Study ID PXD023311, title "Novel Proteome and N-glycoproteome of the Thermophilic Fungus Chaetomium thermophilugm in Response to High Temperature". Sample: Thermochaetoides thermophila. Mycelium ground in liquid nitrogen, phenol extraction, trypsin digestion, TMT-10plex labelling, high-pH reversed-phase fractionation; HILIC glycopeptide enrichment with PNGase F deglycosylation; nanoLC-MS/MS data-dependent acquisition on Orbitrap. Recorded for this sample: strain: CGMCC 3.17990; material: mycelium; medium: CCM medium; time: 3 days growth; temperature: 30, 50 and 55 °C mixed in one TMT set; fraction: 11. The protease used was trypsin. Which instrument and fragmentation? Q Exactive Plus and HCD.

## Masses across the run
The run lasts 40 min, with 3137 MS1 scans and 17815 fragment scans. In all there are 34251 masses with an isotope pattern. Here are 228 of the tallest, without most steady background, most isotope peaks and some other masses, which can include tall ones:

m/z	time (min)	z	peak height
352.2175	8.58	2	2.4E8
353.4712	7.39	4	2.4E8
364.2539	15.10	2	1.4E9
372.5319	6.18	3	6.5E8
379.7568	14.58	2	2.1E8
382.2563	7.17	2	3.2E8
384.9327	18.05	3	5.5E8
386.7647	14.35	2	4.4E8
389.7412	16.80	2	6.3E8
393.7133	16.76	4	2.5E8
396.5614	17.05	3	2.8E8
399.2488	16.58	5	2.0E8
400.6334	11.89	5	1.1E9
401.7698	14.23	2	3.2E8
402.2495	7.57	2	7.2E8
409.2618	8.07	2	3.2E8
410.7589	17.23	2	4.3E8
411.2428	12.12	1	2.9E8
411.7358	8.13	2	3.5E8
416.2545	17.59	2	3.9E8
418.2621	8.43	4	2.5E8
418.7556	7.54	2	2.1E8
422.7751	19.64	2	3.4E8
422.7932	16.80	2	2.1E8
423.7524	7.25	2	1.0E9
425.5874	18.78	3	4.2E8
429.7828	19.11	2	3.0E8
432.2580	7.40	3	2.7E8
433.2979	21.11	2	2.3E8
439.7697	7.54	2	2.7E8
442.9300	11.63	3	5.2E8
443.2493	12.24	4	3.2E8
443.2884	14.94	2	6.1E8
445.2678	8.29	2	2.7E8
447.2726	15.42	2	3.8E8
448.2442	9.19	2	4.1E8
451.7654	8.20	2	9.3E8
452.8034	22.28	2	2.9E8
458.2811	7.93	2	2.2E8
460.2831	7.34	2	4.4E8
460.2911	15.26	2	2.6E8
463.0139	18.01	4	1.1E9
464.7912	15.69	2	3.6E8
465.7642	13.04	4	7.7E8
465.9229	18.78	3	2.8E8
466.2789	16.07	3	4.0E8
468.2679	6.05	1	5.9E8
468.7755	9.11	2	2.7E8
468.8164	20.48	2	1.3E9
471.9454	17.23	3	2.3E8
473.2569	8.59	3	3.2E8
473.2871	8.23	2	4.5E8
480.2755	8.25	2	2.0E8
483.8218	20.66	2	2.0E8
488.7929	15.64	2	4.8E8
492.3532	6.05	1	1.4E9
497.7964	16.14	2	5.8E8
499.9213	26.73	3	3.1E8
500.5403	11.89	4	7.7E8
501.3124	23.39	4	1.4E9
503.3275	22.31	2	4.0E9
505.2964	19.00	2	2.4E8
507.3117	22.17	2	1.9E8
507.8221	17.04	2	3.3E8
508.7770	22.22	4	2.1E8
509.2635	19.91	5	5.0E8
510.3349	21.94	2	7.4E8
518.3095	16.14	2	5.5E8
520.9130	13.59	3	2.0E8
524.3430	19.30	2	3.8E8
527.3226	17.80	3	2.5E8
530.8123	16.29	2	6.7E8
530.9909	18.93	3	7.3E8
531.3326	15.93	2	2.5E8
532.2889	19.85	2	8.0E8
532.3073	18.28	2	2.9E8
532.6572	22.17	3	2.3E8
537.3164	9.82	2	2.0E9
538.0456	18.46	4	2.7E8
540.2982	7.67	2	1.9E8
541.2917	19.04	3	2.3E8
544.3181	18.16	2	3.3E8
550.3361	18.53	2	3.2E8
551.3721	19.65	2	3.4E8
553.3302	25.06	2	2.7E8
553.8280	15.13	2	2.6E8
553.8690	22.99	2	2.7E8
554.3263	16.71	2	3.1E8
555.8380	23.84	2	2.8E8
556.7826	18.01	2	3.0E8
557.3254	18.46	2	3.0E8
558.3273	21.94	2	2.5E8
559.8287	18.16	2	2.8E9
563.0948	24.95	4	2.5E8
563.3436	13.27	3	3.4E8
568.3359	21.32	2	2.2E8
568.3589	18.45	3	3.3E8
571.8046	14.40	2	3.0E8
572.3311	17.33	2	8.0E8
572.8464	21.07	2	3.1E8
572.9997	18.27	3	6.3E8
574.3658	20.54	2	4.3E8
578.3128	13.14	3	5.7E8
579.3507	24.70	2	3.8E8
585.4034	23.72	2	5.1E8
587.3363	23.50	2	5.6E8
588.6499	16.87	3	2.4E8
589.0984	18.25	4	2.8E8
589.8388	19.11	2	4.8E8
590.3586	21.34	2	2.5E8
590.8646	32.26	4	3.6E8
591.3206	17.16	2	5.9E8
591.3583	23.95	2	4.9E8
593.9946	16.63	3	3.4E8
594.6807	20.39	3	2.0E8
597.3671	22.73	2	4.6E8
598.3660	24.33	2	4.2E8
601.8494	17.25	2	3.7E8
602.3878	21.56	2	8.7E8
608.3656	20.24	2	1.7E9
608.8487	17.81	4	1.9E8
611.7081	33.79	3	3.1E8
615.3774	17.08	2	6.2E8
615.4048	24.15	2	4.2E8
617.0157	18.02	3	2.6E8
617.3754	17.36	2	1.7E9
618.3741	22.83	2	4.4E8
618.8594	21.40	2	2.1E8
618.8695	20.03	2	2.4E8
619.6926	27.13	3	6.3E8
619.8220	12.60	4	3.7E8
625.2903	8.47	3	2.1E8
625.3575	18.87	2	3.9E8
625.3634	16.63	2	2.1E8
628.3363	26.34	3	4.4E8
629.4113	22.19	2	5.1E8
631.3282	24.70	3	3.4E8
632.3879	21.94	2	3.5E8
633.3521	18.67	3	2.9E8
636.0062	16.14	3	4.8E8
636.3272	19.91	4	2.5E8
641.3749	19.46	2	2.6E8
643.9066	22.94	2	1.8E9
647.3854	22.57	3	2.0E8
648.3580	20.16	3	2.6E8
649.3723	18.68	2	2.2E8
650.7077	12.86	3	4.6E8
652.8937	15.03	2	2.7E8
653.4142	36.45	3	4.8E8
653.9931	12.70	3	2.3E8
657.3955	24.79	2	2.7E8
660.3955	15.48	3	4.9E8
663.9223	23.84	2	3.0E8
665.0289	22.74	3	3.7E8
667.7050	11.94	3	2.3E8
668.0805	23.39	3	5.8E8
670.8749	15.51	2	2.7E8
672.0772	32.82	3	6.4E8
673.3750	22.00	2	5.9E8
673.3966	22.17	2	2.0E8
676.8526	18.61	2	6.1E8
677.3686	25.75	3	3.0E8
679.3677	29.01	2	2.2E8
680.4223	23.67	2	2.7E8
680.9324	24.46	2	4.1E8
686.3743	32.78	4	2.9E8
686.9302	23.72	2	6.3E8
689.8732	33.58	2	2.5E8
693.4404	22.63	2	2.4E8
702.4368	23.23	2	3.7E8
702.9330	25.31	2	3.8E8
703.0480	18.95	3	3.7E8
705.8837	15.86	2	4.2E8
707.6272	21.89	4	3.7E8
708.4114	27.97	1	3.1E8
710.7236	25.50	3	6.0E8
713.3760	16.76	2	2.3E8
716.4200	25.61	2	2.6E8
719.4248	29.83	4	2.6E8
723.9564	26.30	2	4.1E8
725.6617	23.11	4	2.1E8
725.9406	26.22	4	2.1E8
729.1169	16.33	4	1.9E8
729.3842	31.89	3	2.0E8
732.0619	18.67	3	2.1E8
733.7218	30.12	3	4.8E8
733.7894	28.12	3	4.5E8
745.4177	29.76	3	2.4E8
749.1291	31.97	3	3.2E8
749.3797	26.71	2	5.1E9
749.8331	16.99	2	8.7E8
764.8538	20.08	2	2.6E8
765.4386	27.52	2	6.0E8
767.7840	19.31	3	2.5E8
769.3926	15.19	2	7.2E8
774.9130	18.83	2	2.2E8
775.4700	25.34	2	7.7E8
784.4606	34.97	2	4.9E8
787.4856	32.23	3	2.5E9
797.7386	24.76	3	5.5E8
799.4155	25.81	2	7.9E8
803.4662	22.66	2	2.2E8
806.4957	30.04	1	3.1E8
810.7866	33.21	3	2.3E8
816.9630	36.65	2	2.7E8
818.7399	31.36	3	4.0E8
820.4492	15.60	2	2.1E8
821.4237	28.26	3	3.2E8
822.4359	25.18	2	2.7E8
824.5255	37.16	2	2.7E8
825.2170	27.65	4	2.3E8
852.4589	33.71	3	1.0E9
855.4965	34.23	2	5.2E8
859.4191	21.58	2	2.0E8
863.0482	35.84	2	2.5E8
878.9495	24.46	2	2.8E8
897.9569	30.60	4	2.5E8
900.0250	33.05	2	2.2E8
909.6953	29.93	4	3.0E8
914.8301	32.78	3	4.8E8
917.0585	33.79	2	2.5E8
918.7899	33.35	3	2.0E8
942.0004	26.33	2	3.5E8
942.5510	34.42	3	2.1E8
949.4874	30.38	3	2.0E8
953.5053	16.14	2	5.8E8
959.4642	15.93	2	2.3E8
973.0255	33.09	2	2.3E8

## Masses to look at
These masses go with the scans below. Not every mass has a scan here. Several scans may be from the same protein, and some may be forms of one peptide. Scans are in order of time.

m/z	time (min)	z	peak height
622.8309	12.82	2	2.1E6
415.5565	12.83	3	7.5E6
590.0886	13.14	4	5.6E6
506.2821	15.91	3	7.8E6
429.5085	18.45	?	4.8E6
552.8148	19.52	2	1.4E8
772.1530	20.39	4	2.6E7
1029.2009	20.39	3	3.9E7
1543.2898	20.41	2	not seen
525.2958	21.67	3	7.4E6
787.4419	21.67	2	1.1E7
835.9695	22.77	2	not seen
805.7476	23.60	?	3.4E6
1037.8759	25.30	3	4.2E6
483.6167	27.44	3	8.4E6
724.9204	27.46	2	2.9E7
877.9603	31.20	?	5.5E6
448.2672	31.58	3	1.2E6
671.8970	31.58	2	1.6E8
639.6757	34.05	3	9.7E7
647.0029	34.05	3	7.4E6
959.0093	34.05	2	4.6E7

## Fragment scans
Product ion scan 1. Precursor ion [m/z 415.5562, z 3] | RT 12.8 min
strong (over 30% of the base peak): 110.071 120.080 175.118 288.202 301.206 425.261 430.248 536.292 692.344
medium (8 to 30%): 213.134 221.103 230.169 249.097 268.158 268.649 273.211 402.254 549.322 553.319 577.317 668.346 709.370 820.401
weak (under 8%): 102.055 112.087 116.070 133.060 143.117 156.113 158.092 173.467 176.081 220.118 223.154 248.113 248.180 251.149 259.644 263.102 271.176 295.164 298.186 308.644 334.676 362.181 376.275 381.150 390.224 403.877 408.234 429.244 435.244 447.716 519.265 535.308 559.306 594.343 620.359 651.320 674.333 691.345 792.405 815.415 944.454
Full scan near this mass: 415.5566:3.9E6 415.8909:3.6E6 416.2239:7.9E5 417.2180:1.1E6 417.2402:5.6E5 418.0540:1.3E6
Identified fragments: 175.118 -> y1 +R | 288.202 -> y2 +L | 425.261 -> y3 +H | 213.134 -> y3^2 | 553.319 -> y4 +Q | 668.346 -> y5 +D | 334.676 -> y5^2 | 815.415 -> y6 +F | 944.454 -> y7 +E | 301.206 -> b1 +[TMT6plex]-A | 430.248 -> b2 +E | 577.317 -> b3 +F | 692.344 -> b4 +D | 820.401 -> b5 +Q | 158.092 -> y1-NH3 | 271.176 -> y2-NH3 | 408.234 -> y3-NH3 | 535.308 -> y4-H2O | 536.292 -> y4-NH3 | 268.649 -> y4-NH3^2 | 651.320 -> y5-NH3 | 559.306 -> b3-H2O | 674.333 -> b4-H2O | 273.211 -> a1 | 402.254 -> a2 | 549.322 -> a3 | 792.405 -> a5 | 223.154 -> int(HL-CO) | 251.149 -> int(HL) | 263.102 -> int(FD) | 381.150 -> int(DQH) | 102.055 -> imm(E) | 110.071 -> imm(H) | 112.087 -> imm(R-NH3) | 120.080 -> imm(F) | 230.169 -> tag ion
Peptide matches:
1. [TMT6plex]-AEFDQHLR: 99%
Source protein: Putative transcriptional repressor protein (CTHT_0070220, G0SHJ3, Chaetomium thermophilum)

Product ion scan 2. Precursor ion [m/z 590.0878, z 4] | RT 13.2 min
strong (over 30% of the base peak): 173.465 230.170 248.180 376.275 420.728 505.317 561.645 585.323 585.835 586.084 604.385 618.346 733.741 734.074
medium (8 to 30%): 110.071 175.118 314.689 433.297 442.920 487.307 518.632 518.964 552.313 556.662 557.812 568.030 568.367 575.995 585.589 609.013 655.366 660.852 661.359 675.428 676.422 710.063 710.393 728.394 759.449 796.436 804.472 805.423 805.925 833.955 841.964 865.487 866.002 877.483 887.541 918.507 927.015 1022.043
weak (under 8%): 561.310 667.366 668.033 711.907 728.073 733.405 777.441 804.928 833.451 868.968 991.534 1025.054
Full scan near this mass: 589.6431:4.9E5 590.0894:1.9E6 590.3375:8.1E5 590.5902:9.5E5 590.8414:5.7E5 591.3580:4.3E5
Identified fragments: 376.275 -> y1 +K[TMT6plex] | 505.317 -> y2 +E | 604.385 -> y3 +V | 675.428 -> y4 +A | 918.507 -> y6 +NE | 759.449 -> y9^2 +K[TMT6plex]EL | 865.487 -> y11^2 +PD | 314.689 -> b3^2 +[TMT6plex]-QNR | 420.728 -> b5^2 +PD | 442.920 -> b7^3 +K[TMT6plex]E | 777.441 -> b9^2 +LN | 518.632 -> b9^3 | 841.964 -> b10^2 +E | 561.645 -> b10^3 | 877.483 -> b11^2 +A | 585.323 -> b11^3 | 927.015 -> b12^2 +V | 618.346 -> b12^3 | 991.534 -> b13^2 +E | 661.359 -> b13^3 | 487.307 -> y2-H2O | 655.366 -> b7-NH3^2 | 711.907 -> b8-NH3^2 | 833.451 -> b10-NH3^2 | 868.968 -> b11-NH3^2 | 585.589 -> p-H2O^4 | 585.835 -> p-NH3^4 | 230.170 -> tag ion | 518.964 -> b9^3 iso1 | 586.084 -> p-NH3^4 iso1 | 833.955 -> b10-NH3^2 iso1
Peptide matches:
1. [TMT6plex]-QNRPDK[TMT6plex]ELNEAVEK[TMT6plex]: 99%
Source protein: protein-ribulosamine 3-kinase (CTHT_0007490, G0RYQ2, Chaetomium thermophilum)

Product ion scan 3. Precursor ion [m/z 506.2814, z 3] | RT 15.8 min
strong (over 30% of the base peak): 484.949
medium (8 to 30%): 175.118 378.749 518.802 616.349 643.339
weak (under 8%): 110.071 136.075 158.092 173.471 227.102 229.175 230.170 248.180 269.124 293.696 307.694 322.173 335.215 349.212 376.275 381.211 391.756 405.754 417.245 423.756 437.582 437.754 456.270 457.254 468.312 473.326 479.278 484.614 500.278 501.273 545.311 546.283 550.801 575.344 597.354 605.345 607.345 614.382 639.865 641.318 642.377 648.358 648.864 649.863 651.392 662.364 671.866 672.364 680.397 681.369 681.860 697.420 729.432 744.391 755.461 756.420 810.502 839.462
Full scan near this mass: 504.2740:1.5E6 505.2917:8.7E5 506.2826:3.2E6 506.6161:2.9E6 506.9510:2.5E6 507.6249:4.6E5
Identified fragments: 175.118 -> y1 +R | 417.245 -> y3 +LE | 546.283 -> y4 +E | 643.339 -> y5 +P | 322.173 -> y5^2 | 756.420 -> y6 +I | 614.382 -> b3 +[TMT6plex]-RVE | 307.694 -> b3^2 | 381.211 -> b4^2 +M[Oxidation] | 437.754 -> b5^2 +I | 550.801 -> b7^2 +PE | 607.345 -> b8^2 +L | 671.866 -> b9^2 +E | 158.092 -> y1-NH3 | 839.462 -> y7-CH4SO | 468.312 -> b2-NH3 | 597.354 -> b3-NH3 | 697.420 -> b4-CH4SO | 744.391 -> b4-NH3 | 810.502 -> b5-CH4SO | 484.949 -> p-CH4SO^3 | 500.278 -> p-H2O^3 | 230.170 -> tag ion | 672.364 -> b9^2 iso1
Peptide matches:
1. [TMT6plex]-RVEM[Oxidation]IPELER: 99%
Source protein: Probable lysine--tRNA ligase, cytoplasmic (CTHT_0044380, G0S934, Chaetomium thermophilum)

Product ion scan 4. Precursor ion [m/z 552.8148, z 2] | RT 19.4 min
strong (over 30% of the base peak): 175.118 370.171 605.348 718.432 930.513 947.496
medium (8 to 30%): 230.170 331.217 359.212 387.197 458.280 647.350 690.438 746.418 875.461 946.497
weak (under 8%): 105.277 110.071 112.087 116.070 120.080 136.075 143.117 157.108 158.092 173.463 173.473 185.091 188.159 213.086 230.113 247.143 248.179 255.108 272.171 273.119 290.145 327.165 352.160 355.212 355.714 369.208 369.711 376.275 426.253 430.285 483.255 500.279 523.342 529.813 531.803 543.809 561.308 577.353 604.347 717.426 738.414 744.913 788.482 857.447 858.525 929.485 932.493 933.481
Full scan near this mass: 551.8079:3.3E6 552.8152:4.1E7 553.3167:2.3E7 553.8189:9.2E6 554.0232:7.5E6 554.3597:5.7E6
Identified fragments: 175.118 -> y1 +R | 290.145 -> y2 +D | 387.197 -> y3 +P | 500.279 -> y4 +I | 647.350 -> y5 +F | 746.418 -> y6 +V | 359.212 -> b1 +[TMT6plex]-E | 458.280 -> b2 +V | 605.348 -> b3 +F | 718.432 -> b4 +I | 930.513 -> b6 +PD | 157.108 -> y1-H2O | 158.092 -> y1-NH3 | 273.119 -> y2-NH3 | 370.171 -> y3-NH3 | 483.255 -> y4-NH3 | 331.217 -> a1 | 430.285 -> a2 | 577.353 -> a3 | 690.438 -> a4 | 543.809 -> p-H2O^2 | 185.091 -> int(PD-CO) | 213.086 -> int(PD) | 247.143 -> int(VF) | 112.087 -> imm(R-NH3) | 120.080 -> imm(F) | 230.170 -> tag ion
Peptide matches:
1. [TMT6plex]-EVFIPDR: 99%
Source protein: Glutaminase-like protein (CTHT_0062180, G0SE26, Chaetomium thermophilum)

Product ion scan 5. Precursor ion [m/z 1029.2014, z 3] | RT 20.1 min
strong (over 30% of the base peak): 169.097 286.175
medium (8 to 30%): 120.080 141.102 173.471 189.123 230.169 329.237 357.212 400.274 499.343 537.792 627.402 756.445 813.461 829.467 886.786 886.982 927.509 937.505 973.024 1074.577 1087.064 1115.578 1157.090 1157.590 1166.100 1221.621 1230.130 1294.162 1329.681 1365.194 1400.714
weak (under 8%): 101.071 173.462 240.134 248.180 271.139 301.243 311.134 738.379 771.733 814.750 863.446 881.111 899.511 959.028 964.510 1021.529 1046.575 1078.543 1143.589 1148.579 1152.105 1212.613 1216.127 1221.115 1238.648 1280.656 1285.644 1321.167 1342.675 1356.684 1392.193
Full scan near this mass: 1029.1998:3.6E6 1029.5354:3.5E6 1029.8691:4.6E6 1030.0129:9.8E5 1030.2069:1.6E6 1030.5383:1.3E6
Identified fragments: 189.123 -> y2 +AV | 286.175 -> y3 +P | 357.212 -> y4 +A | 329.237 -> b1 +[TMT6plex]-V | 400.274 -> b2 +A | 499.343 -> b3 +V | 627.402 -> b4 +Q | 756.445 -> b5 +E | 813.461 -> b6 +G | 927.509 -> b7 +N | 1074.577 -> b8 +F | 829.467 -> b11^2 +PEK[TMT6plex] | 886.982 -> b12^2 +D | 937.505 -> b13^2 +T | 973.024 -> b14^2 +A | 1087.064 -> b16^2 +NN | 1115.578 -> b17^2 +G | 1166.100 -> b18^2 +T | 1230.130 -> b19^2 +Q | 1294.162 -> b20^2 +Q | 1329.681 -> b21^2 +A | 1365.194 -> b22^2 +A | 1400.714 -> b23^2 +A | 738.379 -> y8-NH3 | 964.510 -> b14-NH3^2 | 1021.529 -> b15-NH3^2 | 1078.543 -> b16-NH3^2 | 1157.090 -> b18-H2O^2 | 1157.590 -> b18-NH3^2 | 1221.115 -> b19-H2O^2 | 1221.621 -> b19-NH3^2 | 1285.644 -> b20-NH3^2 | 1321.167 -> b21-NH3^2 | 1356.684 -> b22-NH3^2 | 1392.193 -> b23-NH3^2 | 301.243 -> a1 | 899.511 -> a7 | 1046.575 -> a8 | 141.102 -> int(AP-CO) | 169.097 -> int(AP) | 240.134 -> int(AAP) | 271.139 -> int(QAA) | 101.071 -> imm(Q) | 120.080 -> imm(F) | 230.169 -> tag ion
Peptide matches:
1. [TMT6plex]-VAVQEGNFPEK[TMT6plex]DTANNGTQQAAAPAV: 99%
Source protein: Uncharacterized protein (CTHT_0013550, G0S1G8, Chaetomium thermophilum)

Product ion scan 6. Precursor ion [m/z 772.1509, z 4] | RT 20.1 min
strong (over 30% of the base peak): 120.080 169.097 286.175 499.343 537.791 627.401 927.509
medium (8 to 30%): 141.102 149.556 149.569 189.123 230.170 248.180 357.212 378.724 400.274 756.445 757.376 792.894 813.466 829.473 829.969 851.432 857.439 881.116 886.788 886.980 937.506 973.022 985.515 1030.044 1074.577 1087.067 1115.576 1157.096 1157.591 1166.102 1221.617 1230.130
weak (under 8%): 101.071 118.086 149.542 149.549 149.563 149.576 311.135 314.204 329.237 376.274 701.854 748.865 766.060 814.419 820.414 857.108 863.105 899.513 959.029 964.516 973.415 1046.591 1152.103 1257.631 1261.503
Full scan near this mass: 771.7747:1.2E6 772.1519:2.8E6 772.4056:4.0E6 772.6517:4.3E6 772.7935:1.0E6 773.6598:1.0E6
The same neutral mass as scan 5, in a different charge state and at about the same time. Recurring here: scan 5's b14^2, b16^2, b17^2, b18^2, b19^2, y2, y3 and y4.
Identified fragments: 118.086 -> y1 +V | 189.123 -> y2 +A | 286.175 -> y3 +P | 357.212 -> y4 +A | 329.237 -> b1 +[TMT6plex]-V | 400.274 -> b2 +A | 499.343 -> b3 +V | 627.401 -> b4 +Q | 756.445 -> b5 +E | 813.466 -> b6 +G | 927.509 -> b7 +N | 1074.577 -> b8 +F | 829.473 -> b11^2 +PEK[TMT6plex] | 886.980 -> b12^2 +D | 937.506 -> b13^2 +T | 973.022 -> b14^2 +A | 1030.044 -> b15^2 +N | 1087.067 -> b16^2 +N | 1115.576 -> b17^2 +G | 1166.102 -> b18^2 +T | 1230.130 -> b19^2 +Q | 964.516 -> b14-NH3^2 | 1157.096 -> b18-H2O^2 | 1157.591 -> b18-NH3^2 | 1221.617 -> b19-NH3^2 | 899.513 -> a7 | 141.102 -> int(AP-CO) | 169.097 -> int(AP) | 101.071 -> imm(Q) | 120.080 -> imm(F) | 230.170 -> tag ion | 829.969 -> b11^2 iso1
Peptide matches:
1. [TMT6plex]-VAVQEGNFPEK[TMT6plex]DTANNGTQQAAAPAV: 99%
Source protein: Uncharacterized protein (CTHT_0013550, G0S1G8, Chaetomium thermophilum)

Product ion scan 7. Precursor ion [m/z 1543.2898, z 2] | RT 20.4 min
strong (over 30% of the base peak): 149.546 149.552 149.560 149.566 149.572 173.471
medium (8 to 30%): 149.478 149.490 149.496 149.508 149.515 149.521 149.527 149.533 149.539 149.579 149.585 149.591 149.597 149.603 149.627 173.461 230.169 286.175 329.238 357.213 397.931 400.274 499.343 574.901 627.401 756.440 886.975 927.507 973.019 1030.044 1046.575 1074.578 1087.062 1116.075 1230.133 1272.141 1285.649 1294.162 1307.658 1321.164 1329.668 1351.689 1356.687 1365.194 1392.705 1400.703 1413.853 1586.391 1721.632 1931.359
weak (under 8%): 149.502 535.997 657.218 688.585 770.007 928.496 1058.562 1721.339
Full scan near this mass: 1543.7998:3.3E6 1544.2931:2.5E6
The same neutral mass as scan 6, at another charge and at about the same time. The peaks in common include scan 6's b7, b8, b14^2, b15^2, b16^2, b19^2, y3 and y4.
Identified fragments: 286.175 -> y3 +PAV | 357.213 -> y4 +A | 329.238 -> b1 +[TMT6plex]-V | 400.274 -> b2 +A | 499.343 -> b3 +V | 627.401 -> b4 +Q | 756.440 -> b5 +E | 927.507 -> b7 +GN | 1074.578 -> b8 +F | 973.019 -> b14^2 | 1030.044 -> b15^2 +N | 1087.062 -> b16^2 +N | 1230.133 -> b19^2 +GTQ | 1294.162 -> b20^2 +Q | 1329.668 -> b21^2 +A | 1365.194 -> b22^2 +A | 1400.703 -> b23^2 +A | 928.496 -> b13-H2O^2 | 1285.649 -> b20-NH3^2 | 1321.164 -> b21-NH3^2 | 1356.687 -> b22-NH3^2 | 1046.575 -> a8 | 230.169 -> tag ion
Peptide matches:
1. [TMT6plex]-VAVQEGNFPEK[TMT6plex]DTANNGTQQAAAPAV: 90%
Source protein: Uncharacterized protein (CTHT_0013550, G0S1G8, Chaetomium thermophilum)

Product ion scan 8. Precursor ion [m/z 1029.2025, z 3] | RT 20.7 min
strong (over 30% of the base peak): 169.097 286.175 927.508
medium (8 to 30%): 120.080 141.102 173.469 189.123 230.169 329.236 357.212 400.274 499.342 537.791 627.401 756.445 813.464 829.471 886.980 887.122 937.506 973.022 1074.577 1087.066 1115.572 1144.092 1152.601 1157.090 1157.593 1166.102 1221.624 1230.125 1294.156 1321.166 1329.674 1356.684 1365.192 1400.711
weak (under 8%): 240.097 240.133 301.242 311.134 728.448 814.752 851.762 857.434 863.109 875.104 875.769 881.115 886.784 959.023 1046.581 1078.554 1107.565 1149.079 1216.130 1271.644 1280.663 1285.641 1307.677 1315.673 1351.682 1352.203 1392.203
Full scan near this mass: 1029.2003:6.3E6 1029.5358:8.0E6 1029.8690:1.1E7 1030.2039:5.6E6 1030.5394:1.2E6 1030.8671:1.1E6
Same precursor as scan 5. Recurring here: that scan's b19^2, b20^2, b21^2, b22^2, b23^2, y2, y3 and y4.
Identified fragments: 189.123 -> y2 +AV | 286.175 -> y3 +P | 357.212 -> y4 +A | 329.236 -> b1 +[TMT6plex]-V | 400.274 -> b2 +A | 499.342 -> b3 +V | 627.401 -> b4 +Q | 756.445 -> b5 +E | 813.464 -> b6 +G | 927.508 -> b7 +N | 1074.577 -> b8 +F | 829.471 -> b11^2 +PEK[TMT6plex] | 886.980 -> b12^2 +D | 937.506 -> b13^2 +T | 973.022 -> b14^2 +A | 1087.066 -> b16^2 +NN | 1115.572 -> b17^2 +G | 1166.102 -> b18^2 +T | 1230.125 -> b19^2 +Q | 1294.156 -> b20^2 +Q | 1329.674 -> b21^2 +A | 1365.192 -> b22^2 +A | 1400.711 -> b23^2 +A | 1078.554 -> b16-NH3^2 | 1157.090 -> b18-H2O^2 | 1157.593 -> b18-NH3^2 | 1221.624 -> b19-NH3^2 | 1285.641 -> b20-NH3^2 | 1321.166 -> b21-NH3^2 | 1356.684 -> b22-NH3^2 | 1392.203 -> b23-NH3^2 | 301.242 -> a1 | 728.448 -> a5 | 1046.581 -> a8 | 141.102 -> int(AP-CO) | 169.097 -> int(AP) | 240.133 -> int(AAP) | 120.080 -> imm(F) | 230.169 -> tag ion
Peptide matches:
1. [TMT6plex]-VAVQEGNFPEK[TMT6plex]DTANNGTQQAAAPAV: 99%
Source protein: Uncharacterized protein (CTHT_0013550, G0S1G8, Chaetomium thermophilum)

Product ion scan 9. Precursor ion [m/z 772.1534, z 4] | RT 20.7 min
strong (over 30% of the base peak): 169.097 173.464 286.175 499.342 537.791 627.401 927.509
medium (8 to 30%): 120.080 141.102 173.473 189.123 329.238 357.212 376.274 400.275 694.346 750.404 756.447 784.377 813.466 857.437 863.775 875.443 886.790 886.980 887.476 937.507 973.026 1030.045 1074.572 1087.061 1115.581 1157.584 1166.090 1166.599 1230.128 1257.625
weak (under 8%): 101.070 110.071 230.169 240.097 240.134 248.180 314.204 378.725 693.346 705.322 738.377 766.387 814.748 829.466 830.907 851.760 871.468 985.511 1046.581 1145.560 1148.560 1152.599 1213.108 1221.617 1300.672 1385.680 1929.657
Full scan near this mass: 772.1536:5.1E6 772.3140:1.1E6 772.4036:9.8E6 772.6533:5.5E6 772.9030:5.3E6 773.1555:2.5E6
The same neutral mass as scan 8, in a different charge state and at about the same time. Shared peaks include scan 8's b14^2, b16^2, b17^2, b18^2, b19^2, y2, y3 and y4.
Identified fragments: 189.123 -> y2 +AV | 286.175 -> y3 +P | 357.212 -> y4 +A | 329.238 -> b1 +[TMT6plex]-V | 400.275 -> b2 +A | 499.342 -> b3 +V | 627.401 -> b4 +Q | 756.447 -> b5 +E | 813.466 -> b6 +G | 927.509 -> b7 +N | 1074.572 -> b8 +F | 1300.672 -> b10 +PE | 829.466 -> b11^2 +K[TMT6plex] | 886.980 -> b12^2 +D | 937.507 -> b13^2 +T | 973.026 -> b14^2 +A | 1030.045 -> b15^2 +N | 1087.061 -> b16^2 +N | 1115.581 -> b17^2 +G | 1166.090 -> b18^2 +T | 1230.128 -> b19^2 +Q | 738.377 -> y8-NH3 | 1157.584 -> b18-NH3^2 | 1221.617 -> b19-NH3^2 | 1046.581 -> a8 | 141.102 -> int(AP-CO) | 169.097 -> int(AP) | 240.134 -> int(AAP) | 871.468 -> int(PEK[TMT6plex]DTA) | 101.070 -> imm(Q) | 120.080 -> imm(F) | 230.169 -> tag ion | 887.476 -> b12^2 iso1 | 1166.599 -> b18^2 iso1
Peptide matches:
1. [TMT6plex]-VAVQEGNFPEK[TMT6plex]DTANNGTQQAAAPAV: 99%
Source protein: Uncharacterized protein (CTHT_0013550, G0S1G8, Chaetomium thermophilum)

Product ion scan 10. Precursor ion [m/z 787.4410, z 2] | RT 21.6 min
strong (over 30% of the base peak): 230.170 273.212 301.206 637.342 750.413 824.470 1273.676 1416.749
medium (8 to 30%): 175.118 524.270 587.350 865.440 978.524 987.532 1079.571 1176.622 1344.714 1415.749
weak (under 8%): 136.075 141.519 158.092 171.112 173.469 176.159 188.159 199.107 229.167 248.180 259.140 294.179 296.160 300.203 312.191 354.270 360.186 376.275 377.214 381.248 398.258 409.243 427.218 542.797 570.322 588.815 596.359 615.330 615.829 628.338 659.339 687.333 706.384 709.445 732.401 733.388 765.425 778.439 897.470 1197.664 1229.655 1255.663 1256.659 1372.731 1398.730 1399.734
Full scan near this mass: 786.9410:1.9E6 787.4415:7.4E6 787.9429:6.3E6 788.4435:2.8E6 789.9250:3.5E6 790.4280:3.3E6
Identified fragments: 175.118 -> y1 +R | 377.214 -> y3 +TT | 587.350 -> y5 +PL | 750.413 -> y6 +Y | 865.440 -> y7 +D | 978.524 -> y8 +I | 1079.571 -> y9 +T | 1176.622 -> y10 +P | 588.815 -> y10^2 | 1273.676 -> y11 +P | 637.342 -> y11^2 | 301.206 -> b1 +[TMT6plex]-A | 398.258 -> b2 +P | 596.359 -> b4 +PT | 709.445 -> b5 +I | 824.470 -> b6 +D | 987.532 -> b7 +Y | 1197.664 -> b9 +PL | 158.092 -> y1-NH3 | 259.140 -> y2-NH3 | 360.186 -> y3-NH3 | 570.322 -> y5-NH3 | 732.401 -> y6-H2O | 733.388 -> y6-NH3 | 1255.663 -> y11-H2O | 1256.659 -> y11-NH3 | 628.338 -> y11-H2O^2 | 273.212 -> a1 | 778.439 -> p-H2O^2 | 171.112 -> int(PT-CO) | 199.107 -> int(PT) | 294.179 -> int(PTI-H2O) | 296.160 -> int(PPT) | 312.191 -> int(PTI) | 409.243 -> int(PPTI) | 427.218 -> int(PTID) | 524.270 -> int(PPTID) | 687.333 -> int(PPTIDY) | 136.075 -> imm(Y) | 230.170 -> tag ion
Peptide matches:
1. [TMT6plex]-APPTIDYPLTTR: 99%
Source protein: Uncharacterized protein (CTHT_0013550, G0S1G8, Chaetomium thermophilum)

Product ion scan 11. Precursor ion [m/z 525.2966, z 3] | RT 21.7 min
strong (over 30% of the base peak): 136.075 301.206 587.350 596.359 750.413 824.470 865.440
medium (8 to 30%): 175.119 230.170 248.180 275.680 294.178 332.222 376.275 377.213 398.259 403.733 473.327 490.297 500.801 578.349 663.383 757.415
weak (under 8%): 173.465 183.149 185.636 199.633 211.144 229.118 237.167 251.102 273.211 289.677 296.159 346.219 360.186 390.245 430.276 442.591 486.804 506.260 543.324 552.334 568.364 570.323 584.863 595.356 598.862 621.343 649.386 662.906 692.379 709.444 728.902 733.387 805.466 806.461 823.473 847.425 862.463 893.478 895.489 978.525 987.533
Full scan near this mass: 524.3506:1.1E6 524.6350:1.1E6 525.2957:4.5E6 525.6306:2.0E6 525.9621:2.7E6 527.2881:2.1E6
The same neutral mass as scan 10, at another charge and at about the same time. The peaks in common include scan 10's b6, b7, y1, y3, y5, y6, y7 and y8.
Identified fragments: 175.119 -> y1 +R | 377.213 -> y3 +TT | 490.297 -> y4 +L | 587.350 -> y5 +P | 294.178 -> y5^2 | 750.413 -> y6 +Y | 865.440 -> y7 +D | 978.525 -> y8 +I | 301.206 -> b1 +[TMT6plex]-A | 398.259 -> b2 +P | 596.359 -> b4 +PT | 709.444 -> b5 +I | 824.470 -> b6 +D | 987.533 -> b7 +Y | 360.186 -> y3-NH3 | 570.323 -> y5-NH3 | 733.387 -> y6-NH3 | 847.425 -> y7-H2O | 578.349 -> b4-H2O | 806.461 -> b6-H2O | 273.211 -> a1 | 568.364 -> a4 | 183.149 -> int(PL-CO) | 211.144 -> int(PL) | 229.118 -> int(ID) | 296.159 -> int(PPT) | 136.075 -> imm(Y) | 230.170 -> tag ion
Peptide matches:
1. [TMT6plex]-APPTIDYPLTTR: 99%
Source protein: Uncharacterized protein (CTHT_0013550, G0S1G8, Chaetomium thermophilum)

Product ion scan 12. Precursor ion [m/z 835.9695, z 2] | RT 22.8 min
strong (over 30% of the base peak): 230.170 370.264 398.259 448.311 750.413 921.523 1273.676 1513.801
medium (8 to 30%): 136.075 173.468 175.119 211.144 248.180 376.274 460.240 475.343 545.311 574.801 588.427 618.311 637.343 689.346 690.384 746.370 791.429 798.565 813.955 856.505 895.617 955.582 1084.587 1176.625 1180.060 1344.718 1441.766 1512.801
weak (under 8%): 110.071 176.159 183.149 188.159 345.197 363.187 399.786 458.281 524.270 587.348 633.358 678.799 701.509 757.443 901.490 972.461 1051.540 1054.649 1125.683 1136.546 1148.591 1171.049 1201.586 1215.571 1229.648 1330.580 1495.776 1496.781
Relative to scan 11, this peptide measures about 97.06 Da heavier. Shared peaks include scan 11's y1, y5 and y6. Moved by the same mass: that scan's b1 to 398.259 (b2 here), b6 to 921.523 (b7 here), b7 to 1084.587 (b8 here).
Identified fragments: 175.119 -> y1 +R | 587.348 -> y5 | 750.413 -> y6 +Y | 1176.625 -> y10 | 1273.676 -> y11 +P | 637.343 -> y11^2 | 1344.718 -> y12 +A | 398.259 -> b2 +[TMT6plex]-PA | 921.523 -> b7 | 1084.587 -> b8 +Y | 370.264 -> a2 | 524.270 -> int(PPTID) | 136.075 -> imm(Y) | 230.170 -> tag ion
Peptide matches:
1. [TMT6plex]-PAPPTIDYPLTTR: 99%
Source protein: Uncharacterized protein (CTHT_0013550, G0S1G8, Chaetomium thermophilum)

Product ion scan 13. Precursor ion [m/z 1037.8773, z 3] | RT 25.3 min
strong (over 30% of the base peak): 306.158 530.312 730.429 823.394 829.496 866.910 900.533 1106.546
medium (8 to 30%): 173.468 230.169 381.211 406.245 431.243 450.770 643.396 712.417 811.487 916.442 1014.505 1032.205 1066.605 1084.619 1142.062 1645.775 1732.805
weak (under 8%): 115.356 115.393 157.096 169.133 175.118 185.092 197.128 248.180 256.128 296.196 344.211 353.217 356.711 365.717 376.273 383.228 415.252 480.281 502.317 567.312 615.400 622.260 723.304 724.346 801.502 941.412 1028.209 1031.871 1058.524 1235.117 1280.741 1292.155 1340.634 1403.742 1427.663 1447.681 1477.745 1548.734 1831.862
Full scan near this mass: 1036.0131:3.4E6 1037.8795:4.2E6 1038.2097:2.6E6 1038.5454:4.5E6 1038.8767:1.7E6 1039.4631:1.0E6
Identified fragments: 175.118 -> y1 +R | 344.211 -> b1 +[TMT6plex]-N | 431.243 -> b2 +S | 530.312 -> b3 +V | 643.396 -> b4 +I | 730.429 -> b5 +S | 829.496 -> b6 +V | 900.533 -> b7 +A | 1084.619 -> b9 +PS | 1280.741 -> b11 +PV | 712.417 -> b5-H2O | 811.487 -> b6-H2O | 1066.605 -> b9-H2O | 502.317 -> a3 | 615.400 -> a4 | 801.502 -> a6 | 157.096 -> int(PS-CO) | 169.133 -> int(PV-CO) | 185.092 -> int(PS) | 197.128 -> int(PV) | 256.128 -> int(APS) | 296.196 -> int(PVV) | 381.211 -> int(PSPV) | 383.228 -> int(SPVV) | 480.281 -> int(PSPVV) | 567.312 -> int(PSPVVS) | 230.169 -> tag ion
Peptide matches:
1. [TMT6plex]-NSVISVAPSPVVSPTGGYFATGSGDMRAR as its M+2 isotope: 90%
Source protein: Putative transcriptional repressor protein (CTHT_0070220, G0SHJ3, Chaetomium thermophilum)

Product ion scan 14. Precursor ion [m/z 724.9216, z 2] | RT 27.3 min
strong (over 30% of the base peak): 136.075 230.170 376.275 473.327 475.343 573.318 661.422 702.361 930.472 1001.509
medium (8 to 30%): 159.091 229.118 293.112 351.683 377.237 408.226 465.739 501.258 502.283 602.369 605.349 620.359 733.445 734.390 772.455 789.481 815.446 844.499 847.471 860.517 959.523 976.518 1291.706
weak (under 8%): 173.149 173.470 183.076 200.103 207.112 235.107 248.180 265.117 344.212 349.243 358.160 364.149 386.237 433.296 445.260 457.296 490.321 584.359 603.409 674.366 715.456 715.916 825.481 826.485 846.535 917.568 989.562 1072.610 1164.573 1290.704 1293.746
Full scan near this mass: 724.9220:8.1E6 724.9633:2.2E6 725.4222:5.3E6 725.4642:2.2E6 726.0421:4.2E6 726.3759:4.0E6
Identified fragments: 376.275 -> y1 +K[TMT6plex] | 473.327 -> y2 +P | 602.369 -> y3 +E | 715.456 -> y4 +I | 844.499 -> y5 +E | 959.523 -> y6 +D | 1072.610 -> y7 +L | 377.237 -> b1 +[TMT6plex]-F | 490.321 -> b2 +L | 605.349 -> b3 +D | 734.390 -> b4 +E | 847.471 -> b5 +I | 976.518 -> b6 +E | 584.359 -> y3-H2O | 826.485 -> y5-H2O | 349.243 -> a1 | 715.916 -> p-H2O^2 | 358.160 -> int(LDE) | 230.170 -> tag ion
Peptide matches:
1. [TMT6plex]-FLDEIEPK[TMT6plex]: 99%
Source protein: Glutaminase-like protein (CTHT_0062180, G0SE26, Chaetomium thermophilum)

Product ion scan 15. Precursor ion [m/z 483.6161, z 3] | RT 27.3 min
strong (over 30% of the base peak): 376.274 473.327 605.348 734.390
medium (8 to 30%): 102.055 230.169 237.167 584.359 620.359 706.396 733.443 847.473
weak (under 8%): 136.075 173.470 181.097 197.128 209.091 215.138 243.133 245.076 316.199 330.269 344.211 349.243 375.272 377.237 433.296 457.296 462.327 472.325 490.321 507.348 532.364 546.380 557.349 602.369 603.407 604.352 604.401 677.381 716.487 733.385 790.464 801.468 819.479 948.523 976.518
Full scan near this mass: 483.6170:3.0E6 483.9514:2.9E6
Same neutral mass as scan 14, at another charge and at about the same time. Recurring here: that scan's b2, b3, b4, b5, b6, y1, y2 and y3.
Identified fragments: 376.274 -> y1 +K[TMT6plex] | 473.327 -> y2 +P | 237.167 -> y2^2 | 602.369 -> y3 +E | 377.237 -> b1 +[TMT6plex]-F | 490.321 -> b2 +L | 605.348 -> b3 +D | 734.390 -> b4 +E | 847.473 -> b5 +I | 976.518 -> b6 +E | 584.359 -> y3-H2O | 349.243 -> a1 | 462.327 -> a2 | 706.396 -> a4 | 819.479 -> a5 | 948.523 -> a6 | 215.138 -> int(EI-CO) | 243.133 -> int(EI) | 245.076 -> int(DE) | 102.055 -> imm(E) | 230.169 -> tag ion
Peptide matches:
1. [TMT6plex]-FLDEIEPK[TMT6plex]: 99%
Source protein: Glutaminase-like protein (CTHT_0062180, G0SE26, Chaetomium thermophilum)

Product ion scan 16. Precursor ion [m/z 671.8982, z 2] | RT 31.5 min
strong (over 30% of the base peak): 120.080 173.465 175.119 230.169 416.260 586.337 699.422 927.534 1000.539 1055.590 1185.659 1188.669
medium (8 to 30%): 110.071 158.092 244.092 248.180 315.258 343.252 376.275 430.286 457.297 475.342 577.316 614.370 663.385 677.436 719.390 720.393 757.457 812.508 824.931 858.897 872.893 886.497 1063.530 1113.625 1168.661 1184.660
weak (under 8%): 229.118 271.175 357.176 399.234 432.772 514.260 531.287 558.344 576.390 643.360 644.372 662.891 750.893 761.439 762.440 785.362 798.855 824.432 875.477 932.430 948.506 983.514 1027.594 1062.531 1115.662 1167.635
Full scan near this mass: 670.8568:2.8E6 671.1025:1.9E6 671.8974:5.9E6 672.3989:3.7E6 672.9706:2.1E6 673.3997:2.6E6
Identified fragments: 175.119 -> y1 +R | 416.260 -> y3 +QI | 531.287 -> y4 +D | 644.372 -> y5 +L | 757.457 -> y6 +L | 886.497 -> y7 +E | 1000.539 -> y8 +N | 343.252 -> b1 +[TMT6plex]-L | 457.297 -> b2 +N | 586.337 -> b3 +E | 699.422 -> b4 +L | 812.508 -> b5 +L | 927.534 -> b6 +D | 1055.590 -> b7 +Q | 158.092 -> y1-NH3 | 271.175 -> y2-NH3 | 399.234 -> y3-NH3 | 514.260 -> y4-NH3 | 983.514 -> y8-NH3 | 315.258 -> a1 | 558.344 -> a3 | 1027.594 -> a7 | 662.891 -> p-H2O^2 | 663.385 -> p-NH3^2 | 229.118 -> int(LD) | 244.092 -> int(NE) | 357.176 -> int(NEL) | 230.169 -> tag ion
Peptide matches:
1. [TMT6plex]-LNELLDQIR: 99%
Source protein: Putative transcriptional repressor protein (CTHT_0070220, G0SHJ3, Chaetomium thermophilum)

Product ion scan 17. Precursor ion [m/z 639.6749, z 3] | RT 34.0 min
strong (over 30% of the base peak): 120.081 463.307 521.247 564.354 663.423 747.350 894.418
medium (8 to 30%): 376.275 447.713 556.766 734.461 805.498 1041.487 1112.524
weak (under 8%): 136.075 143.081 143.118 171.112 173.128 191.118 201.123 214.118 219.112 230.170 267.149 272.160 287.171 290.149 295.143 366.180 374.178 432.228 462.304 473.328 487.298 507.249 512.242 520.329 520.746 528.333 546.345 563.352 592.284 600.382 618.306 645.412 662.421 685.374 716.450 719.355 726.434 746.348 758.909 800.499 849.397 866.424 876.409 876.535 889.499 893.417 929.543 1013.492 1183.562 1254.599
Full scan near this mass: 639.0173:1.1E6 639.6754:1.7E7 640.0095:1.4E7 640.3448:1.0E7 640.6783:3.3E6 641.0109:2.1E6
Identified fragments: 376.275 -> y1 +K[TMT6plex] | 463.307 -> y2 +S | 564.354 -> y3 +T | 663.423 -> y4 +V | 734.461 -> y5 +A | 805.498 -> y6 +A | 876.535 -> y7 +A | 432.228 -> b2 +[TMT6plex]-SD | 618.306 -> b3 +W | 747.350 -> b4 +E | 894.418 -> b5 +F | 1041.487 -> b6 +F | 1112.524 -> b7 +A | 1183.562 -> b8 +A | 1254.599 -> b9 +A | 546.345 -> y3-H2O | 645.412 -> y4-H2O | 716.450 -> y5-H2O | 876.409 -> b5-H2O | 719.355 -> a4 | 866.424 -> a5 | 1013.492 -> a6 | 143.081 -> int(AA) | 143.118 -> int(AV-CO) | 171.112 -> int(AV) | 173.128 -> int(VT-CO) | 191.118 -> int(FA-CO) | 201.123 -> int(VT) | 214.118 -> int(AAA) | 219.112 -> int(FA) | 267.149 -> int(FF-CO) | 272.160 -> int(AVT) | 290.149 -> int(FAA) | 295.143 -> int(FF) | 366.180 -> int(FFA) | 120.081 -> imm(F) | 230.170 -> tag ion
Peptide matches:
1. [TMT6plex]-SDWEFFAAAVTSK[TMT6plex]: 99%
Source protein: Glutaminase-like protein (CTHT_0062180, G0SE26, Chaetomium thermophilum)
Likely interfering peptide: [TMT6plex]-LGPASAYVESLIAIQR (3+, m/z 639.70): 487.298 -> y4 | 600.382 -> y5 | 726.434 -> b6 | 800.499 -> y7 | 889.499 -> b7 | 929.543 -> y8

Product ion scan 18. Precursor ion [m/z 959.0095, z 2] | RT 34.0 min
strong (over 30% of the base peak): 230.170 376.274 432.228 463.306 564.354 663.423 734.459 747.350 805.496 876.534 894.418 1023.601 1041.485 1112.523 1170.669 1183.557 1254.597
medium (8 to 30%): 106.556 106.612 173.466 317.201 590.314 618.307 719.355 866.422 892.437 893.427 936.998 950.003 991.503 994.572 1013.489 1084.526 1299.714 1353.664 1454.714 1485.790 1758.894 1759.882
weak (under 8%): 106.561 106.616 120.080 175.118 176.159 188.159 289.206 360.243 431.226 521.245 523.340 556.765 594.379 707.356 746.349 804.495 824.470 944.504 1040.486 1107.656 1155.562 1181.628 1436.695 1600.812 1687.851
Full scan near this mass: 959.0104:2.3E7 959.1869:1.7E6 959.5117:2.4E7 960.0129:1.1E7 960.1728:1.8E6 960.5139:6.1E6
Same neutral mass as scan 17, at another charge and at about the same time. The peaks in common include scan 17's b9, y1, y2, y3, y4, y5, y6 and y7.
Identified fragments: 376.274 -> y1 +K[TMT6plex] | 463.306 -> y2 +S | 564.354 -> y3 +T | 663.423 -> y4 +V | 734.459 -> y5 +A | 805.496 -> y6 +A | 876.534 -> y7 +A | 1023.601 -> y8 +F | 1170.669 -> y9 +F | 1299.714 -> y10 +E | 1485.790 -> y11 +W | 1600.812 -> y12 +D | 317.201 -> b1 +[TMT6plex]-S | 432.228 -> b2 +D | 618.307 -> b3 +W | 747.350 -> b4 +E | 894.418 -> b5 +F | 1041.485 -> b6 +F | 1112.523 -> b7 +A | 1183.557 -> b8 +A | 1254.597 -> b9 +A | 1353.664 -> b10 +V | 1454.714 -> b11 +T | 1436.695 -> b11-H2O | 289.206 -> a1 | 590.314 -> a3 | 719.355 -> a4 | 866.422 -> a5 | 1013.489 -> a6 | 1084.526 -> a7 | 1155.562 -> a8 | 950.003 -> p-H2O^2 | 120.080 -> imm(F) | 230.170 -> tag ion
Peptide matches:
1. [TMT6plex]-SDWEFFAAAVTSK[TMT6plex]: 99%
Source protein: Glutaminase-like protein (CTHT_0062180, G0SE26, Chaetomium thermophilum)

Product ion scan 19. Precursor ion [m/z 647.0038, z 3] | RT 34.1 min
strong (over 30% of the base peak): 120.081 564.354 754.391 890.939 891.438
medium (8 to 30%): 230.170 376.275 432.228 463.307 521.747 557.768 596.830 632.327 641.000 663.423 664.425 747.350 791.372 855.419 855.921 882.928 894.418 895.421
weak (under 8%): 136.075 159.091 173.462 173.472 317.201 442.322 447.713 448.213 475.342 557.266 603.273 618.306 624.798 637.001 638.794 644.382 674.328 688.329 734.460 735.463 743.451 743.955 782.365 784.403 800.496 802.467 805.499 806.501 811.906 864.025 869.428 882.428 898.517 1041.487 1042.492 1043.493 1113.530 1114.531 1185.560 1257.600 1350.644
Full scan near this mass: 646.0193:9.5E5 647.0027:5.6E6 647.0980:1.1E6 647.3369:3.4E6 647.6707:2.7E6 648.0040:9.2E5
Identified fragments: nothing assigned
Peptide matches: unassigned

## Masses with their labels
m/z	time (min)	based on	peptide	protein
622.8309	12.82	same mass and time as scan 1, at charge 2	[TMT6plex]-AEFDQHLR	Putative transcriptional repressor protein (G0SHJ3)
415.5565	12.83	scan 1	[TMT6plex]-AEFDQHLR	Putative transcriptional repressor protein (G0SHJ3)
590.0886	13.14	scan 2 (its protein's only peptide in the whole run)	[TMT6plex]-QNRPDK[TMT6plex]ELNEAVEK[TMT6plex]	protein-ribulosamine 3-kinase (G0RYQ2) (rests on one peptide)
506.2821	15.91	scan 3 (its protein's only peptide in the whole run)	[TMT6plex]-RVEM[Oxidation]IPELER	Probable lysine--tRNA ligase, cytoplasmic (G0S934) (rests on one peptide)
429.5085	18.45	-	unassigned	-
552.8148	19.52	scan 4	[TMT6plex]-EVFIPDR	Glutaminase-like protein (G0SE26)
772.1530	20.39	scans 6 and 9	[TMT6plex]-VAVQEGNFPEK[TMT6plex]DTANNGTQQAAAPAV	Uncharacterized protein (G0S1G8)
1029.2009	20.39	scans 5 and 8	[TMT6plex]-VAVQEGNFPEK[TMT6plex]DTANNGTQQAAAPAV	Uncharacterized protein (G0S1G8)
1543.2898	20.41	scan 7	[TMT6plex]-VAVQEGNFPEK[TMT6plex]DTANNGTQQAAAPAV	Uncharacterized protein (G0S1G8)
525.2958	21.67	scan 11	[TMT6plex]-APPTIDYPLTTR	Uncharacterized protein (G0S1G8)
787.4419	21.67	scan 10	[TMT6plex]-APPTIDYPLTTR	Uncharacterized protein (G0S1G8)
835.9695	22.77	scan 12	[TMT6plex]-PAPPTIDYPLTTR	Uncharacterized protein (G0S1G8)
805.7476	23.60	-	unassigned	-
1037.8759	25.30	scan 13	[TMT6plex]-NSVISVAPSPVVSPTGGYFATGSGDMRAR as its M+2 isotope	Putative transcriptional repressor protein (G0SHJ3)
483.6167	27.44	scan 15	[TMT6plex]-FLDEIEPK[TMT6plex]	Glutaminase-like protein (G0SE26)
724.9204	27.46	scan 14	[TMT6plex]-FLDEIEPK[TMT6plex]	Glutaminase-like protein (G0SE26)
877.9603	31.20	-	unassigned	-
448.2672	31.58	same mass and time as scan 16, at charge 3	[TMT6plex]-LNELLDQIR	Putative transcriptional repressor protein (G0SHJ3)
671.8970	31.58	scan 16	[TMT6plex]-LNELLDQIR	Putative transcriptional repressor protein (G0SHJ3)
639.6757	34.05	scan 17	[TMT6plex]-SDWEFFAAAVTSK[TMT6plex]	Glutaminase-like protein (G0SE26)
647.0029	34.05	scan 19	unassigned	-
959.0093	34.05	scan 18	[TMT6plex]-SDWEFFAAAVTSK[TMT6plex]	Glutaminase-like protein (G0SE26)

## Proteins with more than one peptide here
- Scans 1, 13 and 16: 3 peptides of Putative transcriptional repressor protein (CTHT_0070220, G0SHJ3, Chaetomium thermophilum). These scans cover residues 24-40 and 585-613 of its 624 residues.
- Scans 4, 14, 15, 17 and 18: 3 peptides of Glutaminase-like protein (CTHT_0062180, G0SE26, Chaetomium thermophilum). These scans cover residues 676-682, 711-723 and 787-794 of its 823 residues.
- Scans 5, 6, 7, 8, 9, 10, 11 and 12: 3 peptides of Uncharacterized protein (CTHT_0013550, G0S1G8, Chaetomium thermophilum). These scans cover residues 15-27 and 266-291 of its 291 residues.